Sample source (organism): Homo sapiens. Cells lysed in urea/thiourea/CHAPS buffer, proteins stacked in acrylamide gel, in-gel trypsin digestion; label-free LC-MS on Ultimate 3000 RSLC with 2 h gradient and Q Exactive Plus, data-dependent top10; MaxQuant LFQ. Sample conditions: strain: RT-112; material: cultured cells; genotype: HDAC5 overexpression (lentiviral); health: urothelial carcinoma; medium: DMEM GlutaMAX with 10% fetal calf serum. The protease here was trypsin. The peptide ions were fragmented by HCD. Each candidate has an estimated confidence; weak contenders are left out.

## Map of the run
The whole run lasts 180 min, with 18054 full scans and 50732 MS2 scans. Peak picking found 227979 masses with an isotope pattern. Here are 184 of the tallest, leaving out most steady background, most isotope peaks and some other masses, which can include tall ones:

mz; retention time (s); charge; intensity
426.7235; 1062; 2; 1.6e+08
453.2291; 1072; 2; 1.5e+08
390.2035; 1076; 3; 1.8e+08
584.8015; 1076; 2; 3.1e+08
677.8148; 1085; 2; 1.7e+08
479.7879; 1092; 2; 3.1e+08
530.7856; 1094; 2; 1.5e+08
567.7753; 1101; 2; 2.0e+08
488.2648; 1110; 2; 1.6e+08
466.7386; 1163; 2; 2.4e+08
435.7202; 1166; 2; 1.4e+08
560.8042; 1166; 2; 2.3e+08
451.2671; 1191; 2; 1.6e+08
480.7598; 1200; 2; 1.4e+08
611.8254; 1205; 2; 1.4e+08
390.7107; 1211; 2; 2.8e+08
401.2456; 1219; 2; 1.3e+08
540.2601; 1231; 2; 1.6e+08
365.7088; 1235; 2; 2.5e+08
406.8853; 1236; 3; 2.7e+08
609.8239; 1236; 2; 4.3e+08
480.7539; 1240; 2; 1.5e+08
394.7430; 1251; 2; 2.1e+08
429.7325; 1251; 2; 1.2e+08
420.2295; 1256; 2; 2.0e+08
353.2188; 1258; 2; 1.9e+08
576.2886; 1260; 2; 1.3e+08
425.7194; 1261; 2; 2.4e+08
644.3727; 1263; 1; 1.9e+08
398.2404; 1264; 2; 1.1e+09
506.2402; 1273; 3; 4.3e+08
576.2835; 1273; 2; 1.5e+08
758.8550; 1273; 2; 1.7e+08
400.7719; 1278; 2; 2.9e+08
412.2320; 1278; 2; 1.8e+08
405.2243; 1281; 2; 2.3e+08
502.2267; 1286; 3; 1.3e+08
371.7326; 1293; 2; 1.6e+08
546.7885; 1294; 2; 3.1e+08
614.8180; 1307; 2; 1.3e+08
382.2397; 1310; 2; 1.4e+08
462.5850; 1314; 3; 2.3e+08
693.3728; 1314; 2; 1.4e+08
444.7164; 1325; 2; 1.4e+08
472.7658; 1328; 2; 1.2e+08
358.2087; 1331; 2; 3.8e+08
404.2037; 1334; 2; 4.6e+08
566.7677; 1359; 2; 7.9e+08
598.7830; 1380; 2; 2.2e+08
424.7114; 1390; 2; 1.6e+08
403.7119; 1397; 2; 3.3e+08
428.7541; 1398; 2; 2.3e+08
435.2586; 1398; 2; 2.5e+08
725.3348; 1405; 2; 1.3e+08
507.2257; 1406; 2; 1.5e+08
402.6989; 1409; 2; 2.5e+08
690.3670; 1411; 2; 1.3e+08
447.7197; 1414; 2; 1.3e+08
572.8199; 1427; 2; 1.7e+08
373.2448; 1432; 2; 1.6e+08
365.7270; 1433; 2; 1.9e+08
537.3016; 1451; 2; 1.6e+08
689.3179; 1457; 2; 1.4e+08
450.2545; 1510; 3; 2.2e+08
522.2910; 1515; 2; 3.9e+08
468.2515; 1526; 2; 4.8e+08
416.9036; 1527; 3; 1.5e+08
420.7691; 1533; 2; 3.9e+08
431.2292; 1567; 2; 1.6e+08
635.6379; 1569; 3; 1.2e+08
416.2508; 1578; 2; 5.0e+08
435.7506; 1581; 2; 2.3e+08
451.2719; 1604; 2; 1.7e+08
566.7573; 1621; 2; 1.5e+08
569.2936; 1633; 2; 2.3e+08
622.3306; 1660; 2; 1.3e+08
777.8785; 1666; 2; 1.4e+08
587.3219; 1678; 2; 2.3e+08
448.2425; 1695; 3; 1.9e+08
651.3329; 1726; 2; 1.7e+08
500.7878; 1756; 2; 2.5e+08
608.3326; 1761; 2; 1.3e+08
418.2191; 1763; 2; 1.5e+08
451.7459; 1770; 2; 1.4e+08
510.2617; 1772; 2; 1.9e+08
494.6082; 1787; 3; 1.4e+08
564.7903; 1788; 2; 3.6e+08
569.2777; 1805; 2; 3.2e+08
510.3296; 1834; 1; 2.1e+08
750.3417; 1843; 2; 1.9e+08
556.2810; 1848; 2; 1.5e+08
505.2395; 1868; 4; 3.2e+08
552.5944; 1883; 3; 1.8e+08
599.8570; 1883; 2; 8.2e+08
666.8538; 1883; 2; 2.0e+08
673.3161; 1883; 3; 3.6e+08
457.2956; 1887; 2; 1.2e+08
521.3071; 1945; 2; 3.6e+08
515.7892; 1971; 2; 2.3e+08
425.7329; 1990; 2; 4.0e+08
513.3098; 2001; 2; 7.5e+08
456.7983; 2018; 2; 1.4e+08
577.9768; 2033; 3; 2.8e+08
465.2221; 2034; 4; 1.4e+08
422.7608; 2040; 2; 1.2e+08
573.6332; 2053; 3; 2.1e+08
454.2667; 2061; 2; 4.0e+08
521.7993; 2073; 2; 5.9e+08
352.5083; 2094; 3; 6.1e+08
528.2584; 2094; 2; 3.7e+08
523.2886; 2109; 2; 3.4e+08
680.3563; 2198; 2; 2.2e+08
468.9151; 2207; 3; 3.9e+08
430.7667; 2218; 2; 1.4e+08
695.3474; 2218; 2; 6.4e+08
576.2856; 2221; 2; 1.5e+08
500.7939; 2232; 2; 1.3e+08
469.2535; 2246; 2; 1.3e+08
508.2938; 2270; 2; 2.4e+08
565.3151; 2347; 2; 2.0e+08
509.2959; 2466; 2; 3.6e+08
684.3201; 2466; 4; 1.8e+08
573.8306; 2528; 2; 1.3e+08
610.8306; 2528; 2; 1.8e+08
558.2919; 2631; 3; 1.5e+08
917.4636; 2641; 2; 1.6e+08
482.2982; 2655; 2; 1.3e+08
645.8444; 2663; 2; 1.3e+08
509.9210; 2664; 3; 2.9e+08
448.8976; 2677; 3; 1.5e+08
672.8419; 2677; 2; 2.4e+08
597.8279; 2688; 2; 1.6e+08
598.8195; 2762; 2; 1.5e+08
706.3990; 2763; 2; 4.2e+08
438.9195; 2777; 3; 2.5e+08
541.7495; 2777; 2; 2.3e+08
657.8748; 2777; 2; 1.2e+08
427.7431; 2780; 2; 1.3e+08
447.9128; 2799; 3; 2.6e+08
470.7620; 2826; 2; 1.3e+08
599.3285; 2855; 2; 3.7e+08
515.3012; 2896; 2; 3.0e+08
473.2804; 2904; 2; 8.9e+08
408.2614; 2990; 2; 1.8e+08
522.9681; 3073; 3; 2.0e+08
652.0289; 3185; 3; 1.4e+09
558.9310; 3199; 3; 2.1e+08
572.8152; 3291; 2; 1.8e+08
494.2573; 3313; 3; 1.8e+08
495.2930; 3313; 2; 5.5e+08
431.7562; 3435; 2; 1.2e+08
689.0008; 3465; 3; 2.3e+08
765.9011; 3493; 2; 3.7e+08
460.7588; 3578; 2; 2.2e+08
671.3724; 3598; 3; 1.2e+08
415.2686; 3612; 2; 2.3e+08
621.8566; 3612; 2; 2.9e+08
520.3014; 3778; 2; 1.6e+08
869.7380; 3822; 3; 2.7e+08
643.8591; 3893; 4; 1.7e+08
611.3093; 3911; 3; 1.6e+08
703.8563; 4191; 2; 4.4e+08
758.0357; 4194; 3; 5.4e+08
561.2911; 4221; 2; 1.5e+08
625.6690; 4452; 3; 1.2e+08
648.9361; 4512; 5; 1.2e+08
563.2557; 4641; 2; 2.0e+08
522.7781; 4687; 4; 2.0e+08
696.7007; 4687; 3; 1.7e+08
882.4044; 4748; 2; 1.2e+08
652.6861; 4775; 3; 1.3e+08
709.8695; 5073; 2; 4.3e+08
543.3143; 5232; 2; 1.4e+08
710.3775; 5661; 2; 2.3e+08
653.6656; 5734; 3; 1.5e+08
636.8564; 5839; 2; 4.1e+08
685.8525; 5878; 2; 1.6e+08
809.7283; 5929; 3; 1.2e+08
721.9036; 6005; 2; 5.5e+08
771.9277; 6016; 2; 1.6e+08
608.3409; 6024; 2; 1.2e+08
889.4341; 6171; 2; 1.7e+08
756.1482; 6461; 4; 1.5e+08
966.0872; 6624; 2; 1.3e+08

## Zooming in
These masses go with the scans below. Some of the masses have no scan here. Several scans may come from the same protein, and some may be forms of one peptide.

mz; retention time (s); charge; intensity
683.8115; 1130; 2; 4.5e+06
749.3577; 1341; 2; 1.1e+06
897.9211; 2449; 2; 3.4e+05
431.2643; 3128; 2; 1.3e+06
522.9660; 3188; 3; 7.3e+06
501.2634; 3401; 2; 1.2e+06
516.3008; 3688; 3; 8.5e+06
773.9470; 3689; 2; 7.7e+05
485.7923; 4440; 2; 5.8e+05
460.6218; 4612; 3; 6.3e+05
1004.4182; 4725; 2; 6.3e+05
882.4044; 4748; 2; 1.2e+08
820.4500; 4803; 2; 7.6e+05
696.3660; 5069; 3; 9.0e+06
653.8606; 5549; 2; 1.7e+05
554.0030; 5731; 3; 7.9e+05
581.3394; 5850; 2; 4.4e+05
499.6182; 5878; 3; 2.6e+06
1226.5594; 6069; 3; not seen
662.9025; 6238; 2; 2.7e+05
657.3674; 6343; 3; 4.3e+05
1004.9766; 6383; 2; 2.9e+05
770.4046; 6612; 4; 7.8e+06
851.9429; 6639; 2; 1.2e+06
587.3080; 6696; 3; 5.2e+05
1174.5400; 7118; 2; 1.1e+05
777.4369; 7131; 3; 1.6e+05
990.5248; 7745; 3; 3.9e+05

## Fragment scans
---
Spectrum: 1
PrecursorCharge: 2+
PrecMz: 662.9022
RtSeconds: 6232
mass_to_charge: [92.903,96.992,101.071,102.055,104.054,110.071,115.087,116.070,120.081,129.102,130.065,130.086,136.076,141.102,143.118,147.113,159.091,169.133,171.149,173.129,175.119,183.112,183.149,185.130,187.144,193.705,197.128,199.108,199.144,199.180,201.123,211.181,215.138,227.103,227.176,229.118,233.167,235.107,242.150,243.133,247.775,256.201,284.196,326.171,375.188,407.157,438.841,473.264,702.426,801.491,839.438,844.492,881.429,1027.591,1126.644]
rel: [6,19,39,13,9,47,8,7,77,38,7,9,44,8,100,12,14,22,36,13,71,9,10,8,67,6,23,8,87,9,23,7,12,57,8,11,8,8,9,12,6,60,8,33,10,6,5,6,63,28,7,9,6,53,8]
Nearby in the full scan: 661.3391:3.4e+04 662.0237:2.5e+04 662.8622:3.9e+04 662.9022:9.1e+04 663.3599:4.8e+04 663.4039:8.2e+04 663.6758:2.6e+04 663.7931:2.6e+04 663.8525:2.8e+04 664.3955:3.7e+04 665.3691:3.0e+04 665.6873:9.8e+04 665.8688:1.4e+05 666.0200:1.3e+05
Leading candidate: VVVPEVPLGIFR
ID confidence: 90%
From: Bromodomain and WD repeat-containing protein 1 (BRWD1, Q9NSI6)
Peak identities: {"102.055": "imm. E", "120.081": "imm. F", "171.149": "a2", "175.119": "y1", "199.144": "b2", "284.196": "int. LGI", "326.171": "int. VPE", "702.426": "y6", "801.491": "y7", "1027.591": "y9", "1126.644": "y10"}

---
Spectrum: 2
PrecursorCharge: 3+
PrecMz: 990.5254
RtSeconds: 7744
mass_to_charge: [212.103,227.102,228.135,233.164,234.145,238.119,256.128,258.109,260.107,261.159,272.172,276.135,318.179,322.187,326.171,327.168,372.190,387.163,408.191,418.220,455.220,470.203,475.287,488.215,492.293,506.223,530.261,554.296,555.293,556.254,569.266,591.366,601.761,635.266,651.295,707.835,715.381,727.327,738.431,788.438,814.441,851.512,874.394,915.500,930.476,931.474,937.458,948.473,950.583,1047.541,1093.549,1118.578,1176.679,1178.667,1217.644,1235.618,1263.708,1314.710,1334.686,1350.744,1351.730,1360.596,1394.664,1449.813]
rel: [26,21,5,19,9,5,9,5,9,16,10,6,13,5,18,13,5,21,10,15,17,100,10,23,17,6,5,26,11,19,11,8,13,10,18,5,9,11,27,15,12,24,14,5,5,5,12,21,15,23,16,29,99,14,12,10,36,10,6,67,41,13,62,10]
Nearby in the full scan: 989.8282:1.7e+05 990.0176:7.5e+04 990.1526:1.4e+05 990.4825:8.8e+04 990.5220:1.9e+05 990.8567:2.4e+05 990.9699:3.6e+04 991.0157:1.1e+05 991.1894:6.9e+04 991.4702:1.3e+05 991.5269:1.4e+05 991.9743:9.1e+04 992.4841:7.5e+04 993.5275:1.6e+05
Leading candidate: LFPSAAQVTFQEEAVSSPEVIFVAVFR picked at isotope +1
ID confidence: 98%
From: Metalloreductase STEAP3 (STEAP3, Q658P3)
Peak identities: {"233.164": "a2", "238.119": "int. PSA-H2O", "256.128": "int. PSA", "261.159": "b2", "318.179": "int. FVA", "322.187": "y2", "326.171": "int. PEV", "327.168": "int. PSAA", "492.293": "y4", "506.223": "int. TFQE", "554.296": "int. PSAAQV", "591.366": "y5", "715.381": "b7", "738.431": "y6", "814.441": "b8", "851.512": "y7", "915.500": "b9", "950.583": "y8", "1118.578": "y20-H2O(2+)", "1176.679": "y10", "1263.708": "y11", "1350.744": "y12", "1449.813": "y13"}

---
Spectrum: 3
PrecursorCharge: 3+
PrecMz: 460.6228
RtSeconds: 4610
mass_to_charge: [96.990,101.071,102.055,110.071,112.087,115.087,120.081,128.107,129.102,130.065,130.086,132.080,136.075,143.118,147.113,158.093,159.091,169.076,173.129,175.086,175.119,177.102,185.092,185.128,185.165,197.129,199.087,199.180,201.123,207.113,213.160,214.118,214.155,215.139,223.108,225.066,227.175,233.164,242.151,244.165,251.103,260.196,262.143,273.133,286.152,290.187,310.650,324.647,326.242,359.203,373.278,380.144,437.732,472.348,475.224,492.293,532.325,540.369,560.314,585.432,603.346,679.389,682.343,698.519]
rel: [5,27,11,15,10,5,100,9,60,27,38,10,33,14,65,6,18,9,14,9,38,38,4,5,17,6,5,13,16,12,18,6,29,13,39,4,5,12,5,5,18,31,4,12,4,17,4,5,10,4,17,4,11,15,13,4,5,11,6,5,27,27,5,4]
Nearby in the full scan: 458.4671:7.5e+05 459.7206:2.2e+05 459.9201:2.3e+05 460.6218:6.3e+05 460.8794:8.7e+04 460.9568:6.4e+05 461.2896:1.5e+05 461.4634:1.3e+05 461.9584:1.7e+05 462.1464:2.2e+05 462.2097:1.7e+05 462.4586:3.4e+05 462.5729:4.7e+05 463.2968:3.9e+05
Leading candidate: NWRPQLLVLLK
ID confidence: 99%
From: Solute carrier family 12 member 6 (SLC12A6, Q9UHW9) (or a close relative)
Peak identities: {"101.071": "imm. Q", "112.087": "imm. R-NH3", "129.102": "y1-H2O", "130.086": "y1-NH3", "147.113": "y1", "159.091": "imm. W", "260.196": "y2", "273.133": "a2", "326.242": "int. LLV", "373.278": "y3", "472.348": "y4", "540.369": "y9(2+)", "585.432": "y5", "682.343": "b5", "698.519": "y6"}

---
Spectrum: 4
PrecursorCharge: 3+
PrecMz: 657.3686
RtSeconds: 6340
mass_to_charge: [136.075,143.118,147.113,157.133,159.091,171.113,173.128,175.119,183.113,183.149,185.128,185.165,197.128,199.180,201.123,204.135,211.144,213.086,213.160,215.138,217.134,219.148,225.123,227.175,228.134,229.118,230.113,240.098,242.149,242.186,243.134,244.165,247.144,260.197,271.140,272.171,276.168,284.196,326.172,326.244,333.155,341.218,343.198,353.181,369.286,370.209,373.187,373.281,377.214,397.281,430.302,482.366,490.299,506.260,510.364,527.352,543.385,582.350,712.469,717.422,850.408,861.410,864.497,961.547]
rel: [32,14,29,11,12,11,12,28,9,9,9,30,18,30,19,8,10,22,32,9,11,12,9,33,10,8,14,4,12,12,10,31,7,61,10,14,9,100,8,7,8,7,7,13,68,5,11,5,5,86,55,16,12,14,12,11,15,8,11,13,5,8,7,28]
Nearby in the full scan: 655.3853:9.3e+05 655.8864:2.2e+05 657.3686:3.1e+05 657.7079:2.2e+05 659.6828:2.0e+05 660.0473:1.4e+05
Leading candidate: AAQVLVQELEQYQLLPK
ID confidence: 90%
From: Bromodomain and WD repeat-containing protein 1 (BRWD1, Q9NSI6)
Peak identities: {"136.075": "imm. Y", "147.113": "y1", "244.165": "y2", "271.140": "b3", "353.181": "b4-NH3", "370.209": "b4"}

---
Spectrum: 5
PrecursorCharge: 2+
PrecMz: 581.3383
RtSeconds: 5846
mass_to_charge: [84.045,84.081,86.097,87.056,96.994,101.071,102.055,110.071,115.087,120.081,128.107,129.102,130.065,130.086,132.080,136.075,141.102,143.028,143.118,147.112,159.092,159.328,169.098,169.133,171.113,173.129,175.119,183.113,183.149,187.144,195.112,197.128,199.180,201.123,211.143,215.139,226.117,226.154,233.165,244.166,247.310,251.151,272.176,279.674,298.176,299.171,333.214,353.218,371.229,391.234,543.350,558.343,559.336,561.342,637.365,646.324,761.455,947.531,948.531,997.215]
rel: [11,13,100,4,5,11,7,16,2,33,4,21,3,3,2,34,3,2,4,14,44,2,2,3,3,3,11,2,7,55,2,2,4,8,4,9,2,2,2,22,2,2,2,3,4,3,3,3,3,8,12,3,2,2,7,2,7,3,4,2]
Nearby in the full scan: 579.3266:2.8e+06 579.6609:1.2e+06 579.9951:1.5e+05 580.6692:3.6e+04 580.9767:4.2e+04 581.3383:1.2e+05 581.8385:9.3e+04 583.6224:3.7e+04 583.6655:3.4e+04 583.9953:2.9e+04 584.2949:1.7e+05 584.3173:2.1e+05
Leading candidate: TLWSLVAFPK
ID confidence: 99%
From: Cullin-5 (CUL5, Q93034)
Peak identities: {"84.081": "imm. K-NH3", "86.097": "imm. L/I", "120.081": "imm. F", "129.102": "y1-H2O", "130.086": "y1-NH3", "143.118": "int. VA-CO", "147.112": "y1", "159.092": "imm. W", "171.113": "int. VA", "173.129": "int. SL-CO", "183.113": "int. SL-H2O", "187.144": "a2", "197.128": "b2-H2O", "201.123": "int. SL", "215.139": "b2", "226.154": "y2-H2O", "244.166": "y2", "371.229": "int. SLVA", "391.234": "y3", "561.342": "y5", "761.455": "y7", "947.531": "y8"}

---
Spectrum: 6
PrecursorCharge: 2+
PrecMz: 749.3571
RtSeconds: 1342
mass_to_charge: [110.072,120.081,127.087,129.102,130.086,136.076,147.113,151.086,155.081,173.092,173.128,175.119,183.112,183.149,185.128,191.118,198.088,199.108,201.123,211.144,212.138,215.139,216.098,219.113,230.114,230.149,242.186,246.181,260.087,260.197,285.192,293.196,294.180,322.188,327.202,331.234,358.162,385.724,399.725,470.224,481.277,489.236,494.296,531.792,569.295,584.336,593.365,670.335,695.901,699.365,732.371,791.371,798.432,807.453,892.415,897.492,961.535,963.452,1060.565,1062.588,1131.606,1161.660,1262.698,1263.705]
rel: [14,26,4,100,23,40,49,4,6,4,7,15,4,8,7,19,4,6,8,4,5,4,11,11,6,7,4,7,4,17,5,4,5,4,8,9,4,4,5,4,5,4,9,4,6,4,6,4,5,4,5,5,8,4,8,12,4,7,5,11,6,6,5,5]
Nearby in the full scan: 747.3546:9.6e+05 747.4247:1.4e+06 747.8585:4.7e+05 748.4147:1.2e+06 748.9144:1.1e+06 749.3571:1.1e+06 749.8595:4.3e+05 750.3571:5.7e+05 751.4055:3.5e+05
Leading candidate: AFTNTATATEEDVK
ID confidence: 90%
From: Sterile alpha motif domain-containing protein 9 (SAMD9, Q5K651)
Peak identities: {"120.081": "imm. F", "129.102": "y1-H2O", "130.086": "y1-NH3", "147.113": "y1", "191.118": "a2", "219.113": "b2", "246.181": "y2", "791.371": "y7", "892.415": "y8", "963.452": "y9"}

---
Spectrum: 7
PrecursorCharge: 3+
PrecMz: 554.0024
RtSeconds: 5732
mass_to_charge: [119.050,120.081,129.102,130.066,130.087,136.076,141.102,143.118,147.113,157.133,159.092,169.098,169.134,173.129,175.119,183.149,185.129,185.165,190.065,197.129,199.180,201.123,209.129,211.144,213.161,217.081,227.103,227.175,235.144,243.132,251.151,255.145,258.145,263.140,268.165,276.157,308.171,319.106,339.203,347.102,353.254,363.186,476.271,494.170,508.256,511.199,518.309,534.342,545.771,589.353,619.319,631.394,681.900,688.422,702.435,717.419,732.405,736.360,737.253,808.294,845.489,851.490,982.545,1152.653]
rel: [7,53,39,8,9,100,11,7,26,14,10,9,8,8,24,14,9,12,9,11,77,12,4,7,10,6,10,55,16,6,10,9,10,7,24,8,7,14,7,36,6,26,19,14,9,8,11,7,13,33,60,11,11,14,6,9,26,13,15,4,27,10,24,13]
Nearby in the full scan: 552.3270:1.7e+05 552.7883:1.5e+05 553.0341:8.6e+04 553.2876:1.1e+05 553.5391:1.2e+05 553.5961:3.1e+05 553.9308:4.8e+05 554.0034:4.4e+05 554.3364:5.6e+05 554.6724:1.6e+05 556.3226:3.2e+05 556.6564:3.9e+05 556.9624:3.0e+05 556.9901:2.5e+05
Leading candidate: LLAPLGLHLLPYSPR
ID confidence: 99%
From: Battenin (CLN3, Q13286)
Peak identities: {"136.076": "imm. Y", "175.119": "y1", "199.180": "a2", "227.175": "b2", "255.145": "y2-NH3", "268.165": "int. PLG", "308.171": "int. GLH", "339.203": "int. APLG", "518.309": "int. PLGLH", "619.319": "y5", "631.394": "int. PLGLHL", "681.900": "y12(2+)", "717.419": "y13(2+)", "732.405": "y6", "845.489": "y7", "982.545": "y8", "1152.653": "y10"}

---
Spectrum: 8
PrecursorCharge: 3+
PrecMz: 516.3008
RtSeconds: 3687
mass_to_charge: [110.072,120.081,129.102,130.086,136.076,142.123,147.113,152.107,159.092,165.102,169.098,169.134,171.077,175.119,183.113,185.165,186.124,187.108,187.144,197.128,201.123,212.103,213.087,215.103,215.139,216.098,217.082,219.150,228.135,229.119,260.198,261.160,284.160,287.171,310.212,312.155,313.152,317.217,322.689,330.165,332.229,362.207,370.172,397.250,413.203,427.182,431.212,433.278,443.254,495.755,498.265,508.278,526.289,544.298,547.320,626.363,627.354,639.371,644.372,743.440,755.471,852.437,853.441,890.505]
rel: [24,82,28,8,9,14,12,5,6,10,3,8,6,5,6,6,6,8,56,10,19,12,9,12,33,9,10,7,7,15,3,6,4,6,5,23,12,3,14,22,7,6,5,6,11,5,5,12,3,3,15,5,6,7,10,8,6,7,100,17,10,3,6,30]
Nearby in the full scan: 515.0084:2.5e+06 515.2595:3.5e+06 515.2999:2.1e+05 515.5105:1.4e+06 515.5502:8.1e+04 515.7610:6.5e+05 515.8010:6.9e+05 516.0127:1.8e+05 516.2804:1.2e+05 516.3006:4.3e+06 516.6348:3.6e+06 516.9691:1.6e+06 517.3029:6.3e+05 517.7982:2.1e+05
Leading candidate: LTLDTIFVPNTGKK
ID confidence: 99%
From: Non-selective voltage-gated ion channel VDAC3 (VDAC3, Q9Y277)
Peak identities: {"120.081": "imm. F", "129.102": "y1-H2O", "130.086": "y1-NH3", "147.113": "y1", "186.124": "int. GK", "187.144": "a2", "197.128": "b2-H2O", "201.123": "int. LD-CO", "212.103": "int. PN", "215.139": "b2", "216.098": "int. NT", "217.082": "int. DT", "229.119": "int. LD", "261.160": "int. IF", "287.171": "int. TGK", "310.212": "b3-H2O", "312.155": "int. TLD-H2O", "313.152": "int. PNT", "322.689": "y6(2+)", "330.165": "int. TLD", "332.229": "y3", "362.207": "int. TIF", "370.172": "int. PNTG", "431.212": "int. TLDT", "433.278": "y4", "443.254": "b4", "498.265": "int. PNTGK", "526.289": "b5-H2O", "544.298": "b5", "547.320": "y5", "626.363": "y6-H2O", "639.371": "b6-H2O", "644.372": "y6", "743.440": "y7", "890.505": "y8"}

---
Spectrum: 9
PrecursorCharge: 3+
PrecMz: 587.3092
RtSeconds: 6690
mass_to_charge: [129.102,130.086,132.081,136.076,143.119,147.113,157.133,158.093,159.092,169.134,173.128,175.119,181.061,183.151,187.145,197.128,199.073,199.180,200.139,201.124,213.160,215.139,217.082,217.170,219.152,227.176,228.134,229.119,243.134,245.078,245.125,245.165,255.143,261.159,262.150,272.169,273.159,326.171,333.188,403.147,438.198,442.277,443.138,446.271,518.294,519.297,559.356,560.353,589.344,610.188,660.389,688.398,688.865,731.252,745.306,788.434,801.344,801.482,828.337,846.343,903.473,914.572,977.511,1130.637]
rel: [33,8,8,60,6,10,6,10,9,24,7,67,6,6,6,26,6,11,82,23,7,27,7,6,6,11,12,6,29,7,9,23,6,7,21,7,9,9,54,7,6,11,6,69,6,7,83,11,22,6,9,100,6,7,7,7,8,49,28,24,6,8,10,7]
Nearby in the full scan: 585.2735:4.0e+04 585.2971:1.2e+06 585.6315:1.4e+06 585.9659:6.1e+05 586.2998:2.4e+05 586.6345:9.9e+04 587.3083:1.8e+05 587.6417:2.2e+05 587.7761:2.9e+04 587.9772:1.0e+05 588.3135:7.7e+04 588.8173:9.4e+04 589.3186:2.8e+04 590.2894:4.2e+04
Leading candidate: (+57.02)-GLGTDEDTLIEILASR
ID confidence: 65%
From: Annexin A1 (ANXA1, P04083), if the peptide is right
Peak identities: {"158.093": "y1-NH3", "175.119": "y1", "187.145": "int. TL-CO", "197.128": "int. TL-H2O", "199.073": "int. TD-H2O", "199.180": "int. LI-CO", "200.139": "a2", "215.139": "int. TL", "217.082": "int. TD", "227.176": "int. LI", "228.134": "b2", "243.134": "int. IE", "245.078": "int. DE", "245.125": "y2-NH3", "262.150": "y2", "333.188": "y3", "403.147": "int. GTDE", "446.271": "y4", "559.356": "y5", "688.398": "y6", "745.306": "b7", "801.482": "y7", "828.337": "b8-H2O", "846.343": "b8", "914.572": "y8", "1130.637": "y10"}

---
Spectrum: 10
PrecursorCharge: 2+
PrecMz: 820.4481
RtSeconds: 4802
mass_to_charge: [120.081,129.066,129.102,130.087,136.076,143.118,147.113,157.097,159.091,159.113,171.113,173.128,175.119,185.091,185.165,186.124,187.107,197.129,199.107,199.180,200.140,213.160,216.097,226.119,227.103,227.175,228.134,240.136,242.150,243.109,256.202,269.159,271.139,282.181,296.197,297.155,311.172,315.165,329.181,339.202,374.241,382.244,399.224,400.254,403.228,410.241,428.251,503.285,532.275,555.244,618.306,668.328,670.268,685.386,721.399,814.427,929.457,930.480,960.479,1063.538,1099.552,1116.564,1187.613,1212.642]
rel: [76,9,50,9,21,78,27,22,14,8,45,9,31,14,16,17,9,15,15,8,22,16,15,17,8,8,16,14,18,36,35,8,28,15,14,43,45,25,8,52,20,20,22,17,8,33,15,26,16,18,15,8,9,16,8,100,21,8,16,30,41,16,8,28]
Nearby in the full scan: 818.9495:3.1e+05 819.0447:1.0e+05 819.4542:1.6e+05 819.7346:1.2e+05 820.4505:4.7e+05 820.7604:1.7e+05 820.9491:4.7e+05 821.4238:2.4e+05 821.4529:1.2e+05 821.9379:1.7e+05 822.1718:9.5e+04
Leading candidate: LGASVIGIDPVDENIK
ID confidence: 99%
From: Ubiquinone biosynthesis O-methyltransferase, mitochondrial (COQ3, Q9NZJ6)
Peak identities: {"129.102": "y1-H2O", "130.087": "y1-NH3", "143.118": "a2", "147.113": "y1", "171.113": "b2", "216.097": "int. GAS", "242.150": "b3", "311.172": "b4-H2O", "315.165": "int. GASV", "329.181": "b4", "374.241": "y3", "399.224": "int. IGID", "400.254": "a5", "410.241": "b5-H2O", "428.251": "b5", "503.285": "y4", "555.244": "int. PVDEN", "618.306": "y5", "668.328": "int. PVDENI", "814.427": "y7", "929.457": "y8", "1099.552": "y10", "1212.642": "y11"}

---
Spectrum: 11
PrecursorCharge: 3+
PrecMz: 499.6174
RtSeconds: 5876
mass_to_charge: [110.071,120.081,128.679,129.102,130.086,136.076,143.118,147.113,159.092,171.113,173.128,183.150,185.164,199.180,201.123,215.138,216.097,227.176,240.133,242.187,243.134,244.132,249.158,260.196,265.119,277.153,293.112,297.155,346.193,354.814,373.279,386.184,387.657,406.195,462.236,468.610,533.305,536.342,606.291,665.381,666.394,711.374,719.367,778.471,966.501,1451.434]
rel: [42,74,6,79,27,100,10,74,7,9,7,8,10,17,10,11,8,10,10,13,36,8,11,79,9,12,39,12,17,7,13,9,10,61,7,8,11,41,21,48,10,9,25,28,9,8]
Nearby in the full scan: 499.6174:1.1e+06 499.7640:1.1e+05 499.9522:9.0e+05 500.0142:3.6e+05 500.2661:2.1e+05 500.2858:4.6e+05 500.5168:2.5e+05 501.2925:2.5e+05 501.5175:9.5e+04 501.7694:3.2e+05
Leading candidate: ADKFSGLLEYLIK
ID confidence: 99%
From: Sterile alpha motif domain-containing protein 9 (SAMD9, Q5K651)
Peak identities: {"120.081": "imm. F", "129.102": "y1-H2O", "130.086": "y1-NH3", "136.076": "imm. Y", "143.118": "int. GL-CO", "147.113": "y1", "171.113": "int. GL", "199.180": "int. LL-CO", "215.138": "int. LE-CO", "227.176": "int. LL", "242.187": "y2-H2O", "243.134": "int. LE", "249.158": "int. YL-CO", "260.196": "y2", "265.119": "int. EY-CO", "277.153": "int. YL", "293.112": "int. EY", "297.155": "b3-H2O", "373.279": "y3", "406.195": "int. LEY", "462.236": "b4", "536.342": "y4", "606.291": "b6", "665.381": "y5", "719.367": "b7", "778.471": "y6"}

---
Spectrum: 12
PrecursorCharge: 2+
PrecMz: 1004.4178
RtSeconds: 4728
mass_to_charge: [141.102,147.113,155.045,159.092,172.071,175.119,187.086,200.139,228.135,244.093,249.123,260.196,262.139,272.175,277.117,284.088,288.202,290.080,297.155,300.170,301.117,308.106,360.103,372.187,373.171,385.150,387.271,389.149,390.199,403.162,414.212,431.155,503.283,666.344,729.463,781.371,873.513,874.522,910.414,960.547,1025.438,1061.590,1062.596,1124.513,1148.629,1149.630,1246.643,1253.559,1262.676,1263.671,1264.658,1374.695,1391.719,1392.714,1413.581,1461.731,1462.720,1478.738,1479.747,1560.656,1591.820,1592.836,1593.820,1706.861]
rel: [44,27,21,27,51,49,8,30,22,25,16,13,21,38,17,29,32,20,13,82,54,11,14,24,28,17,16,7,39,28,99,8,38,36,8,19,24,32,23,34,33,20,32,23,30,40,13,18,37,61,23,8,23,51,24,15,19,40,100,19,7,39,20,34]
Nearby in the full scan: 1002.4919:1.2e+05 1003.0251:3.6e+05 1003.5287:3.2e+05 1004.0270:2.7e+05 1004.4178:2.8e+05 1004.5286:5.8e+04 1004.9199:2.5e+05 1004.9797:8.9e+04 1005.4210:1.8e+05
Leading candidate: GNEFFC(+57.02)EVDEDYIQDK
ID confidence: 99%
From: Casein kinase II subunit beta (CSNK2B, P67870)
Peak identities: {"147.113": "y1", "155.045": "b2-NH3", "172.071": "b2", "262.139": "y2", "284.088": "b3-NH3", "301.117": "b3", "360.103": "int. DED", "372.187": "y3-H2O", "373.171": "y3-NH3", "389.149": "int. C(+57.02)EV", "390.199": "y3", "431.155": "b4-NH3", "503.283": "y4", "666.344": "y5", "781.371": "y6", "910.414": "y7", "1025.438": "y8", "1124.513": "y9", "1253.559": "y10", "1413.581": "y11", "1560.656": "y12"}
Probable co-eluting peptide: IWNLSENSTSGSTQLVLR (2+, m/z 1003.02): y1 175.119, y2 288.202, b2 300.170, y3 387.271, b3 414.212, y6 729.463, y8 873.513, y9 960.547, y10 1061.590, y11 1148.629, y12 1262.676, y13 1391.719, y14 1478.738, y15 1591.820

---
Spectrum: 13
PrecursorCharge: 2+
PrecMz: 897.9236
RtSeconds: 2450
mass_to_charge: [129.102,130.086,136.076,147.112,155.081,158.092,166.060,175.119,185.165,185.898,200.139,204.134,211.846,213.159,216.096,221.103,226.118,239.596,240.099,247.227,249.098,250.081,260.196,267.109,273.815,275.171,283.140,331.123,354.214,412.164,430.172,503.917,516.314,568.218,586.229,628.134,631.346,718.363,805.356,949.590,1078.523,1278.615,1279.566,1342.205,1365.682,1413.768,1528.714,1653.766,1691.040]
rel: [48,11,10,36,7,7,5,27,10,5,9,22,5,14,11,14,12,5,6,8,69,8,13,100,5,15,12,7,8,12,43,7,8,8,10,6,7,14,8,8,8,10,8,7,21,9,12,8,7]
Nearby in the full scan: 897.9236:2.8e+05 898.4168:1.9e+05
Leading candidate: EHYSSLC(+57.02)SLSDQLAGK
ID confidence: 99%
From: Metalloreductase STEAP3 (STEAP3, Q658P3)
Peak identities: {"129.102": "y1-H2O", "130.086": "y1-NH3", "136.076": "imm. Y", "147.112": "y1", "204.134": "y2", "249.098": "b2-H2O", "267.109": "b2", "275.171": "y3", "331.123": "int. SDQ", "412.164": "b3-H2O", "430.172": "b3", "516.314": "y5", "586.229": "b5-H2O", "631.346": "y6", "718.363": "y7", "1078.523": "y10", "1278.615": "y12", "1365.682": "y13", "1528.714": "y14"}

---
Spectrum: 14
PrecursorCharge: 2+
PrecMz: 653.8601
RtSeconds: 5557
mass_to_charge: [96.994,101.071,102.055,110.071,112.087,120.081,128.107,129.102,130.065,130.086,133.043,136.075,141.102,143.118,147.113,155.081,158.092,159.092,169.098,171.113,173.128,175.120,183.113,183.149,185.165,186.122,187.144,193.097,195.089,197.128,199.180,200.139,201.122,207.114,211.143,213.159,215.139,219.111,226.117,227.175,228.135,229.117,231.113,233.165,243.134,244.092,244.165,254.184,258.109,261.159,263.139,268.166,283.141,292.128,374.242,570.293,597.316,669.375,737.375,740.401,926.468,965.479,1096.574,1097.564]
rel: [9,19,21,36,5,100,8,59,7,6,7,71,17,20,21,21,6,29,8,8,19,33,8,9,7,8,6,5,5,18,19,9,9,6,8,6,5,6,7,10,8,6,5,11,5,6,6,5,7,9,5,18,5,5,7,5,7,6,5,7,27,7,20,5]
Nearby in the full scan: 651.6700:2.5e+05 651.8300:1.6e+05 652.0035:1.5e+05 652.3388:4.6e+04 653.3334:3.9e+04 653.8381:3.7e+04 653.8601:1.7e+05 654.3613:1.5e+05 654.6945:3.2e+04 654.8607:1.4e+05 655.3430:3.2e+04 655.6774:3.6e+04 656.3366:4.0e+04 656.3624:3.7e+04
Leading candidate: LPGLGEAVFFTR
ID confidence: 99%
From: Autophagy-related protein 9A (ATG9A, Q7Z3C6)
Peak identities: {"102.055": "imm. E", "112.087": "imm. R-NH3", "120.081": "imm. F", "158.092": "y1-NH3", "175.120": "y1", "183.149": "a2", "211.143": "b2", "228.135": "int. GLG", "258.109": "int. GEA", "268.166": "b3", "570.293": "y4", "597.316": "y11(2+)", "669.375": "y5", "740.401": "y6", "926.468": "y8", "1096.574": "y10"}

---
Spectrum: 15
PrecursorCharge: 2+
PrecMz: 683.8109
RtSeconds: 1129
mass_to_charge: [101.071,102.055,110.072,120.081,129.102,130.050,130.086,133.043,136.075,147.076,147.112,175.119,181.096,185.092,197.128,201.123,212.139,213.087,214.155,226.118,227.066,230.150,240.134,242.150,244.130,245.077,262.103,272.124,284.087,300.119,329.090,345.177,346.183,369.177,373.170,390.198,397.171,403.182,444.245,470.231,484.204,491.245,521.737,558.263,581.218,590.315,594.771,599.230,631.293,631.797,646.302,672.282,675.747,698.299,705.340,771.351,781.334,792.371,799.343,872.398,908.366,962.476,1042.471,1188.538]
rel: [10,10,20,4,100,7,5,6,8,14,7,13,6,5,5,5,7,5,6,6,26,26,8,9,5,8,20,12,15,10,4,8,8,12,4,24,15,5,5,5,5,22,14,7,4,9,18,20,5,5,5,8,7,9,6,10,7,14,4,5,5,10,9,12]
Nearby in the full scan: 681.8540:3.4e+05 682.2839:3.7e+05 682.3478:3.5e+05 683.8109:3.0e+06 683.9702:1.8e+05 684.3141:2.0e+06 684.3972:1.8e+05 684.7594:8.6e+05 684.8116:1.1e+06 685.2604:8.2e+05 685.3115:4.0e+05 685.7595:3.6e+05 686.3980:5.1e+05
Leading candidate: KDDSQSLADDSGK picked at isotope +1
ID confidence: 80%
From: AT-rich interactive domain-containing protein 1B (ARID1B, Q8NFD5), if the peptide is right
Peak identities: {"101.071": "imm. Q", "129.102": "y1-H2O", "130.086": "y1-NH3", "147.112": "y1", "226.118": "b2-H2O", "244.130": "b2", "705.340": "y7", "792.371": "y8"}

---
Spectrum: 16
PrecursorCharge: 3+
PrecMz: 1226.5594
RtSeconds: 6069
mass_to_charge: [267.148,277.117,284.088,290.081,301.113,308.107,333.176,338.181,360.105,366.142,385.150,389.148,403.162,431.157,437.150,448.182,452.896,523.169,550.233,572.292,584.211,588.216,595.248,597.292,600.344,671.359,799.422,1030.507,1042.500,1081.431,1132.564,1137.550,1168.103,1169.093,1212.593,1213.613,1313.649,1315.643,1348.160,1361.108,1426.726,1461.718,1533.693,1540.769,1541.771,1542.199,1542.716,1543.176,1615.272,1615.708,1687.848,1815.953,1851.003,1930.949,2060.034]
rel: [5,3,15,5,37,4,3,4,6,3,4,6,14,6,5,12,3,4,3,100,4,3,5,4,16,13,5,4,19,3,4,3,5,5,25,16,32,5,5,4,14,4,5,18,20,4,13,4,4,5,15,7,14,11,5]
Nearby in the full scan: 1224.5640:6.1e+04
Leading candidate: GNEFFC(+57.02)EVDEDYIQ(+0.98)DKFNLTGLNEQVPHYR
ID confidence: 65%
Not ruled out: GNEFFC(+57.02)EVDEDYIQDKFNLTGLNEQVPHYR picked at isotope +1 20%; GNEFFC(+57.02)EVDEDYIQDKFN(+0.98)LTGLNEQVPHYR 10%
From: Casein kinase II subunit beta (CSNK2B, P67870)
Peak identities (first sequence): {"277.117": "int. EF", "284.088": "b3-NH3", "290.081": "int. C(+57.02)E", "301.113": "b3", "308.107": "int. FC(+57.02)", "338.181": "y2", "360.105": "int. DED", "389.148": "int. C(+57.02)EV", "431.157": "b4-NH3", "437.150": "int. FC(+57.02)E", "448.182": "b4", "572.292": "y4", "584.211": "int. EFFC(+57.02)", "595.248": "b5", "671.359": "y5", "799.422": "y6", "1030.507": "y17(2+)", "1042.500": "y8", "1212.593": "y10", "1313.649": "y11", "1426.726": "y12", "1533.693": "y25-NH3(2+)", "1540.769": "y13", "1541.771": "y13+i", "1542.199": "y25(2+)", "1615.708": "y26(2+)", "1687.848": "y14", "1815.953": "y15", "1930.949": "y16", "2060.034": "y17"}

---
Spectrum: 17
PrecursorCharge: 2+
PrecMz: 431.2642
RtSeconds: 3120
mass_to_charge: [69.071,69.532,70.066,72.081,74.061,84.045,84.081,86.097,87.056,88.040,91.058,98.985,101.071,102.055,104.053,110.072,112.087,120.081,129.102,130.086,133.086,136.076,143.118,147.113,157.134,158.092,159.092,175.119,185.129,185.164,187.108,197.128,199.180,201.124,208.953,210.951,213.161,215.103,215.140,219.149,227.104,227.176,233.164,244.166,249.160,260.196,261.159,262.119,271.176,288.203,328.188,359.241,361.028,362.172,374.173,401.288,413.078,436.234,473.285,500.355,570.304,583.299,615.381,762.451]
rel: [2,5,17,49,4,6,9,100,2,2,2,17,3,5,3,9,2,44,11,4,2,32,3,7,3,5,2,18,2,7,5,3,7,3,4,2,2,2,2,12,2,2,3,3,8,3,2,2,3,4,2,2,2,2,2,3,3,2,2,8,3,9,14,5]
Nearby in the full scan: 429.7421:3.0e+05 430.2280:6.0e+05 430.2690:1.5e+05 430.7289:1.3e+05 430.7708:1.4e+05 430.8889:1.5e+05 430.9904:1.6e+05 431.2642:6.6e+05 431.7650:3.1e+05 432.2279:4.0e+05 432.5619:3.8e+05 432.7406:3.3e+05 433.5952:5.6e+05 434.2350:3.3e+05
Leading candidate: VFDVIIR
ID confidence: 99%
From: Histidine--tRNA ligase, cytoplasmic (HARS1, P12081)
Peak identities: {"72.081": "imm. V", "86.097": "imm. L/I", "88.040": "imm. D", "112.087": "imm. R-NH3", "120.081": "imm. F", "158.092": "y1-NH3", "175.119": "y1", "185.164": "int. VI-CO", "187.108": "int. DV-CO", "199.180": "int. II-CO", "213.161": "int. VI", "215.103": "int. DV", "219.149": "a2", "227.176": "int. II", "271.176": "y2-NH3", "288.203": "y2", "328.188": "int. DVI", "362.172": "b3", "401.288": "y3", "500.355": "y4", "615.381": "y5", "762.451": "y6"}

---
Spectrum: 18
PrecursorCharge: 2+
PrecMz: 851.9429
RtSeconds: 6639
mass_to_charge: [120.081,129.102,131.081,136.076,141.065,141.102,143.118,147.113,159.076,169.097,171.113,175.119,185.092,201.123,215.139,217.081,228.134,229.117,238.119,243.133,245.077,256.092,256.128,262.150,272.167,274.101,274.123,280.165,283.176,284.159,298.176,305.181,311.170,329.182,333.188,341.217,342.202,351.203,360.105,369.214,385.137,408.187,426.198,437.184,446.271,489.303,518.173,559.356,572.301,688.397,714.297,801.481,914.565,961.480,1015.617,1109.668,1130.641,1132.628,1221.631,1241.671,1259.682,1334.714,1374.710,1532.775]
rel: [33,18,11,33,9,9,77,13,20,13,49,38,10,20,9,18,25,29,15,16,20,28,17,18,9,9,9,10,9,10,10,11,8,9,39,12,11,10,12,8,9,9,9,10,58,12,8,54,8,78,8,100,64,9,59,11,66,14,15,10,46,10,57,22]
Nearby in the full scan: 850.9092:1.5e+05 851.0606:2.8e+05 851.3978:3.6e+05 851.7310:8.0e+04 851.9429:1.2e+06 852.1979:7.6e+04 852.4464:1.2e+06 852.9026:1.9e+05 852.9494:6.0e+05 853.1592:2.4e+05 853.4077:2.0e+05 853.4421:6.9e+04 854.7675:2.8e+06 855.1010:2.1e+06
Leading candidate: GLGTDEDTLIEILASR
ID confidence: 90%
From: Annexin A1 (ANXA1, P04083)
Peak identities: {"131.081": "int. GT-CO", "141.065": "int. GT-H2O", "143.118": "a2", "159.076": "int. GT", "171.113": "b2", "175.119": "y1", "215.139": "int. TL", "217.081": "int. TD", "228.134": "b3", "243.133": "int. IE", "245.077": "int. DE", "256.092": "int. GTD-H2O", "262.150": "y2", "274.101": "int. GTD", "311.170": "b4-H2O", "329.182": "b4", "333.188": "y3", "360.105": "int. DED", "426.198": "b5-H2O", "446.271": "y4", "559.356": "y5", "688.397": "y6", "801.481": "y7", "914.565": "y8", "1015.617": "y9", "1130.641": "y10", "1241.671": "y11-H2O", "1259.682": "y11", "1374.710": "y12", "1532.775": "y14"}

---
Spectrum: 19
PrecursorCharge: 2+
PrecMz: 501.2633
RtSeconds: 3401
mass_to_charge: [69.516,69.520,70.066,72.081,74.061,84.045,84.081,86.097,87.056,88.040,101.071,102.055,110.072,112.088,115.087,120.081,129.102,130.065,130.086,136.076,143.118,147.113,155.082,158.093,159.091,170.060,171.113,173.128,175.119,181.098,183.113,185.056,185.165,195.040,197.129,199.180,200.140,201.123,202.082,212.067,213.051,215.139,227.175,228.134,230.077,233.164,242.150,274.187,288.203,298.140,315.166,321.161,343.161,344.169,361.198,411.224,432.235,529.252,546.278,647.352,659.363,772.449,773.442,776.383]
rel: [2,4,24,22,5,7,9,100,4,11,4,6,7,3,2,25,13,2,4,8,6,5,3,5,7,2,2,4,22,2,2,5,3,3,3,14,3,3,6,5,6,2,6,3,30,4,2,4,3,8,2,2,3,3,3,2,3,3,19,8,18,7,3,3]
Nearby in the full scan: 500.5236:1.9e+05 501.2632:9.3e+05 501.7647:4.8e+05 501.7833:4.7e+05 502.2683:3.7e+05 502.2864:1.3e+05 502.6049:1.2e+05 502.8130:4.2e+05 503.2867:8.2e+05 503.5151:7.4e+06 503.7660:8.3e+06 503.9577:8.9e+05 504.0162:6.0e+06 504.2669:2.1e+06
Leading candidate: DNLLNAWR
ID confidence: 99%
From: Transducin-like enhancer protein 3 (TLE3, Q04726) (or a close relative)
Peak identities: {"86.097": "imm. L/I", "87.056": "imm. N", "88.040": "a1", "112.088": "imm. R-NH3", "158.093": "y1-NH3", "159.091": "imm. W", "175.119": "y1", "199.180": "int. LL-CO", "200.140": "int. NL-CO", "202.082": "a2", "212.067": "b2-H2O", "213.051": "b2-NH3", "227.175": "int. LL", "228.134": "int. NL", "230.077": "b2", "315.166": "a3", "343.161": "b3", "344.169": "y2-NH3", "361.198": "y2", "432.235": "y3", "529.252": "y4-NH3", "546.278": "y4", "659.363": "y5", "772.449": "y6"}

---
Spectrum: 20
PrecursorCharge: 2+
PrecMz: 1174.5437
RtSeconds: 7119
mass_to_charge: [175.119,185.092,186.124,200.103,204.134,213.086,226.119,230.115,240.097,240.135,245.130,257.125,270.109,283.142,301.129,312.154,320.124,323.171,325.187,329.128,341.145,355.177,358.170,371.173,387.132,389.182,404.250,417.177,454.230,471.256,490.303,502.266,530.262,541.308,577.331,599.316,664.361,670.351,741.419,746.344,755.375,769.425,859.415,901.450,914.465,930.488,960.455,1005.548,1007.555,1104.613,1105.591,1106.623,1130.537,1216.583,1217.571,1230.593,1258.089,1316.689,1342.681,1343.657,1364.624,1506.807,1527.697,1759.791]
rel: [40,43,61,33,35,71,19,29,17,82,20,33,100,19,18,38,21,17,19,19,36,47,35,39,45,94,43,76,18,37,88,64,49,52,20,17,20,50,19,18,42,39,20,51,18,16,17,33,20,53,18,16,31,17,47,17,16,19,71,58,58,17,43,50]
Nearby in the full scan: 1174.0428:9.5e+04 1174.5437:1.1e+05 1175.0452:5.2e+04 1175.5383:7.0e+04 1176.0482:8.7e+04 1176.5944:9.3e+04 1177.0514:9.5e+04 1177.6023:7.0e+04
Leading candidate: VSWWNFYFSSESYSSPFVK picked at isotope +1
ID confidence: 90%
From: Sterile alpha motif domain-containing protein 9 (SAMD9, Q5K651)
Peak identities: {"355.177": "b3-H2O", "490.303": "y4", "577.331": "y5", "664.361": "y6", "914.465": "y8", "1130.537": "y10", "1217.571": "y11", "1364.624": "y12", "1527.697": "y13"}

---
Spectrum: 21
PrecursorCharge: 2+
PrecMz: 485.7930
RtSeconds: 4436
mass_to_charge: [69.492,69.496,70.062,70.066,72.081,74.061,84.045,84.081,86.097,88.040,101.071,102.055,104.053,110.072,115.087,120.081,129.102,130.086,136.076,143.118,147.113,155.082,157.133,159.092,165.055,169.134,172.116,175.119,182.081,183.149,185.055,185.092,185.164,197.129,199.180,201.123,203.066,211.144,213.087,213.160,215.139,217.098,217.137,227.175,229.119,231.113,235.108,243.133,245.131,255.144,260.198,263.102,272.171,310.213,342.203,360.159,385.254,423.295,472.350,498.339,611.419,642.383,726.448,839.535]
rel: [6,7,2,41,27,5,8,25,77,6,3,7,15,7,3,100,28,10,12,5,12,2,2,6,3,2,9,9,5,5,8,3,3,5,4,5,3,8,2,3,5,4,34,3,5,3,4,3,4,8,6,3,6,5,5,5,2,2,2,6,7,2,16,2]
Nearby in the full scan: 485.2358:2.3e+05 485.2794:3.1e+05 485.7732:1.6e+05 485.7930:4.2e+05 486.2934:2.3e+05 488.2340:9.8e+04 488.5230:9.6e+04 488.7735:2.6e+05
Leading candidate: MIDLIIPR
ID confidence: 99%
From: Delta-1-pyrroline-5-carboxylate synthase (ALDH18A1, P54886)
Peak identities: {"70.066": "imm. P", "86.097": "imm. L/I", "88.040": "imm. D", "104.053": "imm. M", "175.119": "y1", "217.137": "a2", "245.131": "b2", "255.144": "y2-NH3", "272.171": "y2", "342.203": "int. IDL", "360.159": "b3", "385.254": "y3", "498.339": "y4", "611.419": "y5", "726.448": "y6", "839.535": "y7"}

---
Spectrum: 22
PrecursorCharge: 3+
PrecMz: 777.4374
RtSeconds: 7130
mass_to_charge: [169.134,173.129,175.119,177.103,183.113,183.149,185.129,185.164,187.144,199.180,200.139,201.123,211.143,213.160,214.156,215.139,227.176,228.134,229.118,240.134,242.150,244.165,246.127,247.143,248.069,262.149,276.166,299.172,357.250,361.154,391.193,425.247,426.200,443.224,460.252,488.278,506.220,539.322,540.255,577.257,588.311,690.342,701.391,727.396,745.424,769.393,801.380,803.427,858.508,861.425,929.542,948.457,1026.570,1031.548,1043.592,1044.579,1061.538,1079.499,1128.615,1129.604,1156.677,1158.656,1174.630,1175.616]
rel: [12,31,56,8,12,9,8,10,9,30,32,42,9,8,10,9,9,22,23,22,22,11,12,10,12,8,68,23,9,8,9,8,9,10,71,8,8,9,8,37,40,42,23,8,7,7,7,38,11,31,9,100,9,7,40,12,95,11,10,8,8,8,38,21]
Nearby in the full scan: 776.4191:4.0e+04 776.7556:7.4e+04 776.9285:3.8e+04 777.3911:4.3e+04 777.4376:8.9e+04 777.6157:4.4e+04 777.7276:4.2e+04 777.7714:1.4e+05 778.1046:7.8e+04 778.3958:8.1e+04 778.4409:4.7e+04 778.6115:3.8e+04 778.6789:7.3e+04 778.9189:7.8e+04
Leading candidate: EKLNFILANIILSC(+57.02)IQPTSR
ID confidence: 99%
From: Sterile alpha motif domain-containing protein 9 (SAMD9, Q5K651)
Peak identities: {"173.129": "int. LS-CO", "175.119": "y1", "183.113": "int. LS-H2O", "185.129": "int. LA", "199.180": "int. IL-CO", "200.139": "int. LN-CO", "201.123": "int. LS", "214.156": "int. IQ-CO", "227.176": "int. IL", "228.134": "int. LN", "240.134": "b2-H2O", "242.150": "int. IQ", "248.069": "int. SC(+57.02)", "262.149": "y2", "299.172": "int. LAN", "361.154": "int. LSC(+57.02)", "443.224": "y4-NH3", "460.252": "y4", "588.311": "y5", "701.391": "y6", "745.424": "b6", "858.508": "b7", "861.425": "y7", "929.542": "b8", "948.457": "y8", "1026.570": "b9-NH3", "1043.592": "b9", "1061.538": "y9", "1156.677": "b10", "1174.630": "y10"}

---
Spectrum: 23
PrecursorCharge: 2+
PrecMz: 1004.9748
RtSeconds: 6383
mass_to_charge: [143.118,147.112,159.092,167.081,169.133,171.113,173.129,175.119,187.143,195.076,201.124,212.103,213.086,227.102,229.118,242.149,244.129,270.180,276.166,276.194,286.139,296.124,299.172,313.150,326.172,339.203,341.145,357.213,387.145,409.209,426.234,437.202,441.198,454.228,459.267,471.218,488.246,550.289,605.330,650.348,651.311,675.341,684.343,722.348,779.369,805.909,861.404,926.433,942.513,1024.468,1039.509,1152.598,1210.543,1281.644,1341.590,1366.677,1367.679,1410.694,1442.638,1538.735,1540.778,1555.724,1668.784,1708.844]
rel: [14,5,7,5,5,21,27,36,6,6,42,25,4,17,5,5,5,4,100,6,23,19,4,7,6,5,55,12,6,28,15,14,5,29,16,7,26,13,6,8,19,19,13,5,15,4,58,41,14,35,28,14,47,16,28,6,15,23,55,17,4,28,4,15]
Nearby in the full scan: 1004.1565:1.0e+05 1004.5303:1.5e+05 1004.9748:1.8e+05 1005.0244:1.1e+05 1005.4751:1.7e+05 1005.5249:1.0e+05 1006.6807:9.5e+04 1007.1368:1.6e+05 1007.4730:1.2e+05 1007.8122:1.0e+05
Leading candidate: (+57.02)-GPELLTM(+15.99)WFGESEANVR
ID confidence: 35%
Not ruled out: (+57.02)-GPELLTMW(+15.99)FGESEANVR 25%
From: Transitional endoplasmic reticulum ATPase (VCP, P55072), if the peptide is right
Peak identities (first sequence): {"159.092": "imm. W", "175.119": "y1", "212.103": "b2", "313.150": "a3", "341.145": "b3", "426.234": "a4", "454.228": "b4", "459.267": "y4", "650.348": "b6-H2O", "675.341": "y6", "861.404": "y8", "1341.590": "y11", "1442.638": "y12", "1555.724": "y13"}

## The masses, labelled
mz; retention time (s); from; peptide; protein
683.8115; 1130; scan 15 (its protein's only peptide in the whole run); KDDSQSLADDSGK picked at isotope +1 (uncertain); ARID1B, if the peptide is right (rests on one peptide)
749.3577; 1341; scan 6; AFTNTATATEEDVK; SAMD9
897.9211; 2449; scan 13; EHYSSLC(+57.02)SLSDQLAGK; STEAP3
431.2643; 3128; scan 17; VFDVIIR; HARS1
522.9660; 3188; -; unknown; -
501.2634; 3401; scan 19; DNLLNAWR; TLE3 (or a close relative)
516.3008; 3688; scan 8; LTLDTIFVPNTGKK; VDAC3
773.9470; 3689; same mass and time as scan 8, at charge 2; LTLDTIFVPNTGKK; VDAC3
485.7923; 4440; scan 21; MIDLIIPR; ALDH18A1
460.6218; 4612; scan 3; NWRPQLLVLLK; SLC12A6 (or a close relative)
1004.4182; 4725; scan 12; GNEFFC(+57.02)EVDEDYIQDK; CSNK2B
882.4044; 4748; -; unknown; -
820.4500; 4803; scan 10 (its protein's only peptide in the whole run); LGASVIGIDPVDENIK; COQ3 (rests on one peptide)
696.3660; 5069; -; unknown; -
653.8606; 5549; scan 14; LPGLGEAVFFTR; ATG9A
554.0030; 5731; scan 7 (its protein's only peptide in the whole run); LLAPLGLHLLPYSPR; CLN3 (rests on one peptide)
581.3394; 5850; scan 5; TLWSLVAFPK; CUL5
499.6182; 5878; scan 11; ADKFSGLLEYLIK; SAMD9
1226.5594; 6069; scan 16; GNEFFC(+57.02)EVDEDYIQ(+0.98)DKFNLTGLNEQVPHYR (modification uncertain); CSNK2B
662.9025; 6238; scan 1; VVVPEVPLGIFR; BRWD1
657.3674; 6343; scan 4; AAQVLVQELEQYQLLPK; BRWD1
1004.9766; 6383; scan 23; (+57.02)-GPELLTM(+15.99)WFGESEANVR (only a guess); VCP, if the peptide is right
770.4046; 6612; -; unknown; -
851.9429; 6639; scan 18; GLGTDEDTLIEILASR; ANXA1
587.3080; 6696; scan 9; (+57.02)-GLGTDEDTLIEILASR (uncertain); ANXA1, if the peptide is right
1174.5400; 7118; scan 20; VSWWNFYFSSESYSSPFVK picked at isotope +1; SAMD9
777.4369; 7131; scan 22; EKLNFILANIILSC(+57.02)IQPTSR; SAMD9
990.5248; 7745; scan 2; LFPSAAQVTFQEEAVSSPEVIFVAVFR picked at isotope +1; STEAP3

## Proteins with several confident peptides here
- Scans 1 and 4: 2 peptides of Bromodomain and WD repeat-containing protein 1 (BRWD1, Q9NSI6). These scans cover residues 34-50 and 741-752 of its 2320 residues.
- Scans 2 and 13: 2 peptides of Metalloreductase STEAP3 (STEAP3, Q658P3). These scans cover residues 67-109 of its 488 residues.
- Scans 6, 11, 20 and 22: 4 peptides of Sterile alpha motif domain-containing protein 9 (SAMD9, Q5K651). These scans cover residues 199-212, 689-707, 1341-1353 and 1384-1403 of its 1589 residues.
- Scans 12 and 16: 2 peptides of Casein kinase II subunit beta (CSNK2B, P67870). These scans cover residues 18-47 of its 215 residues.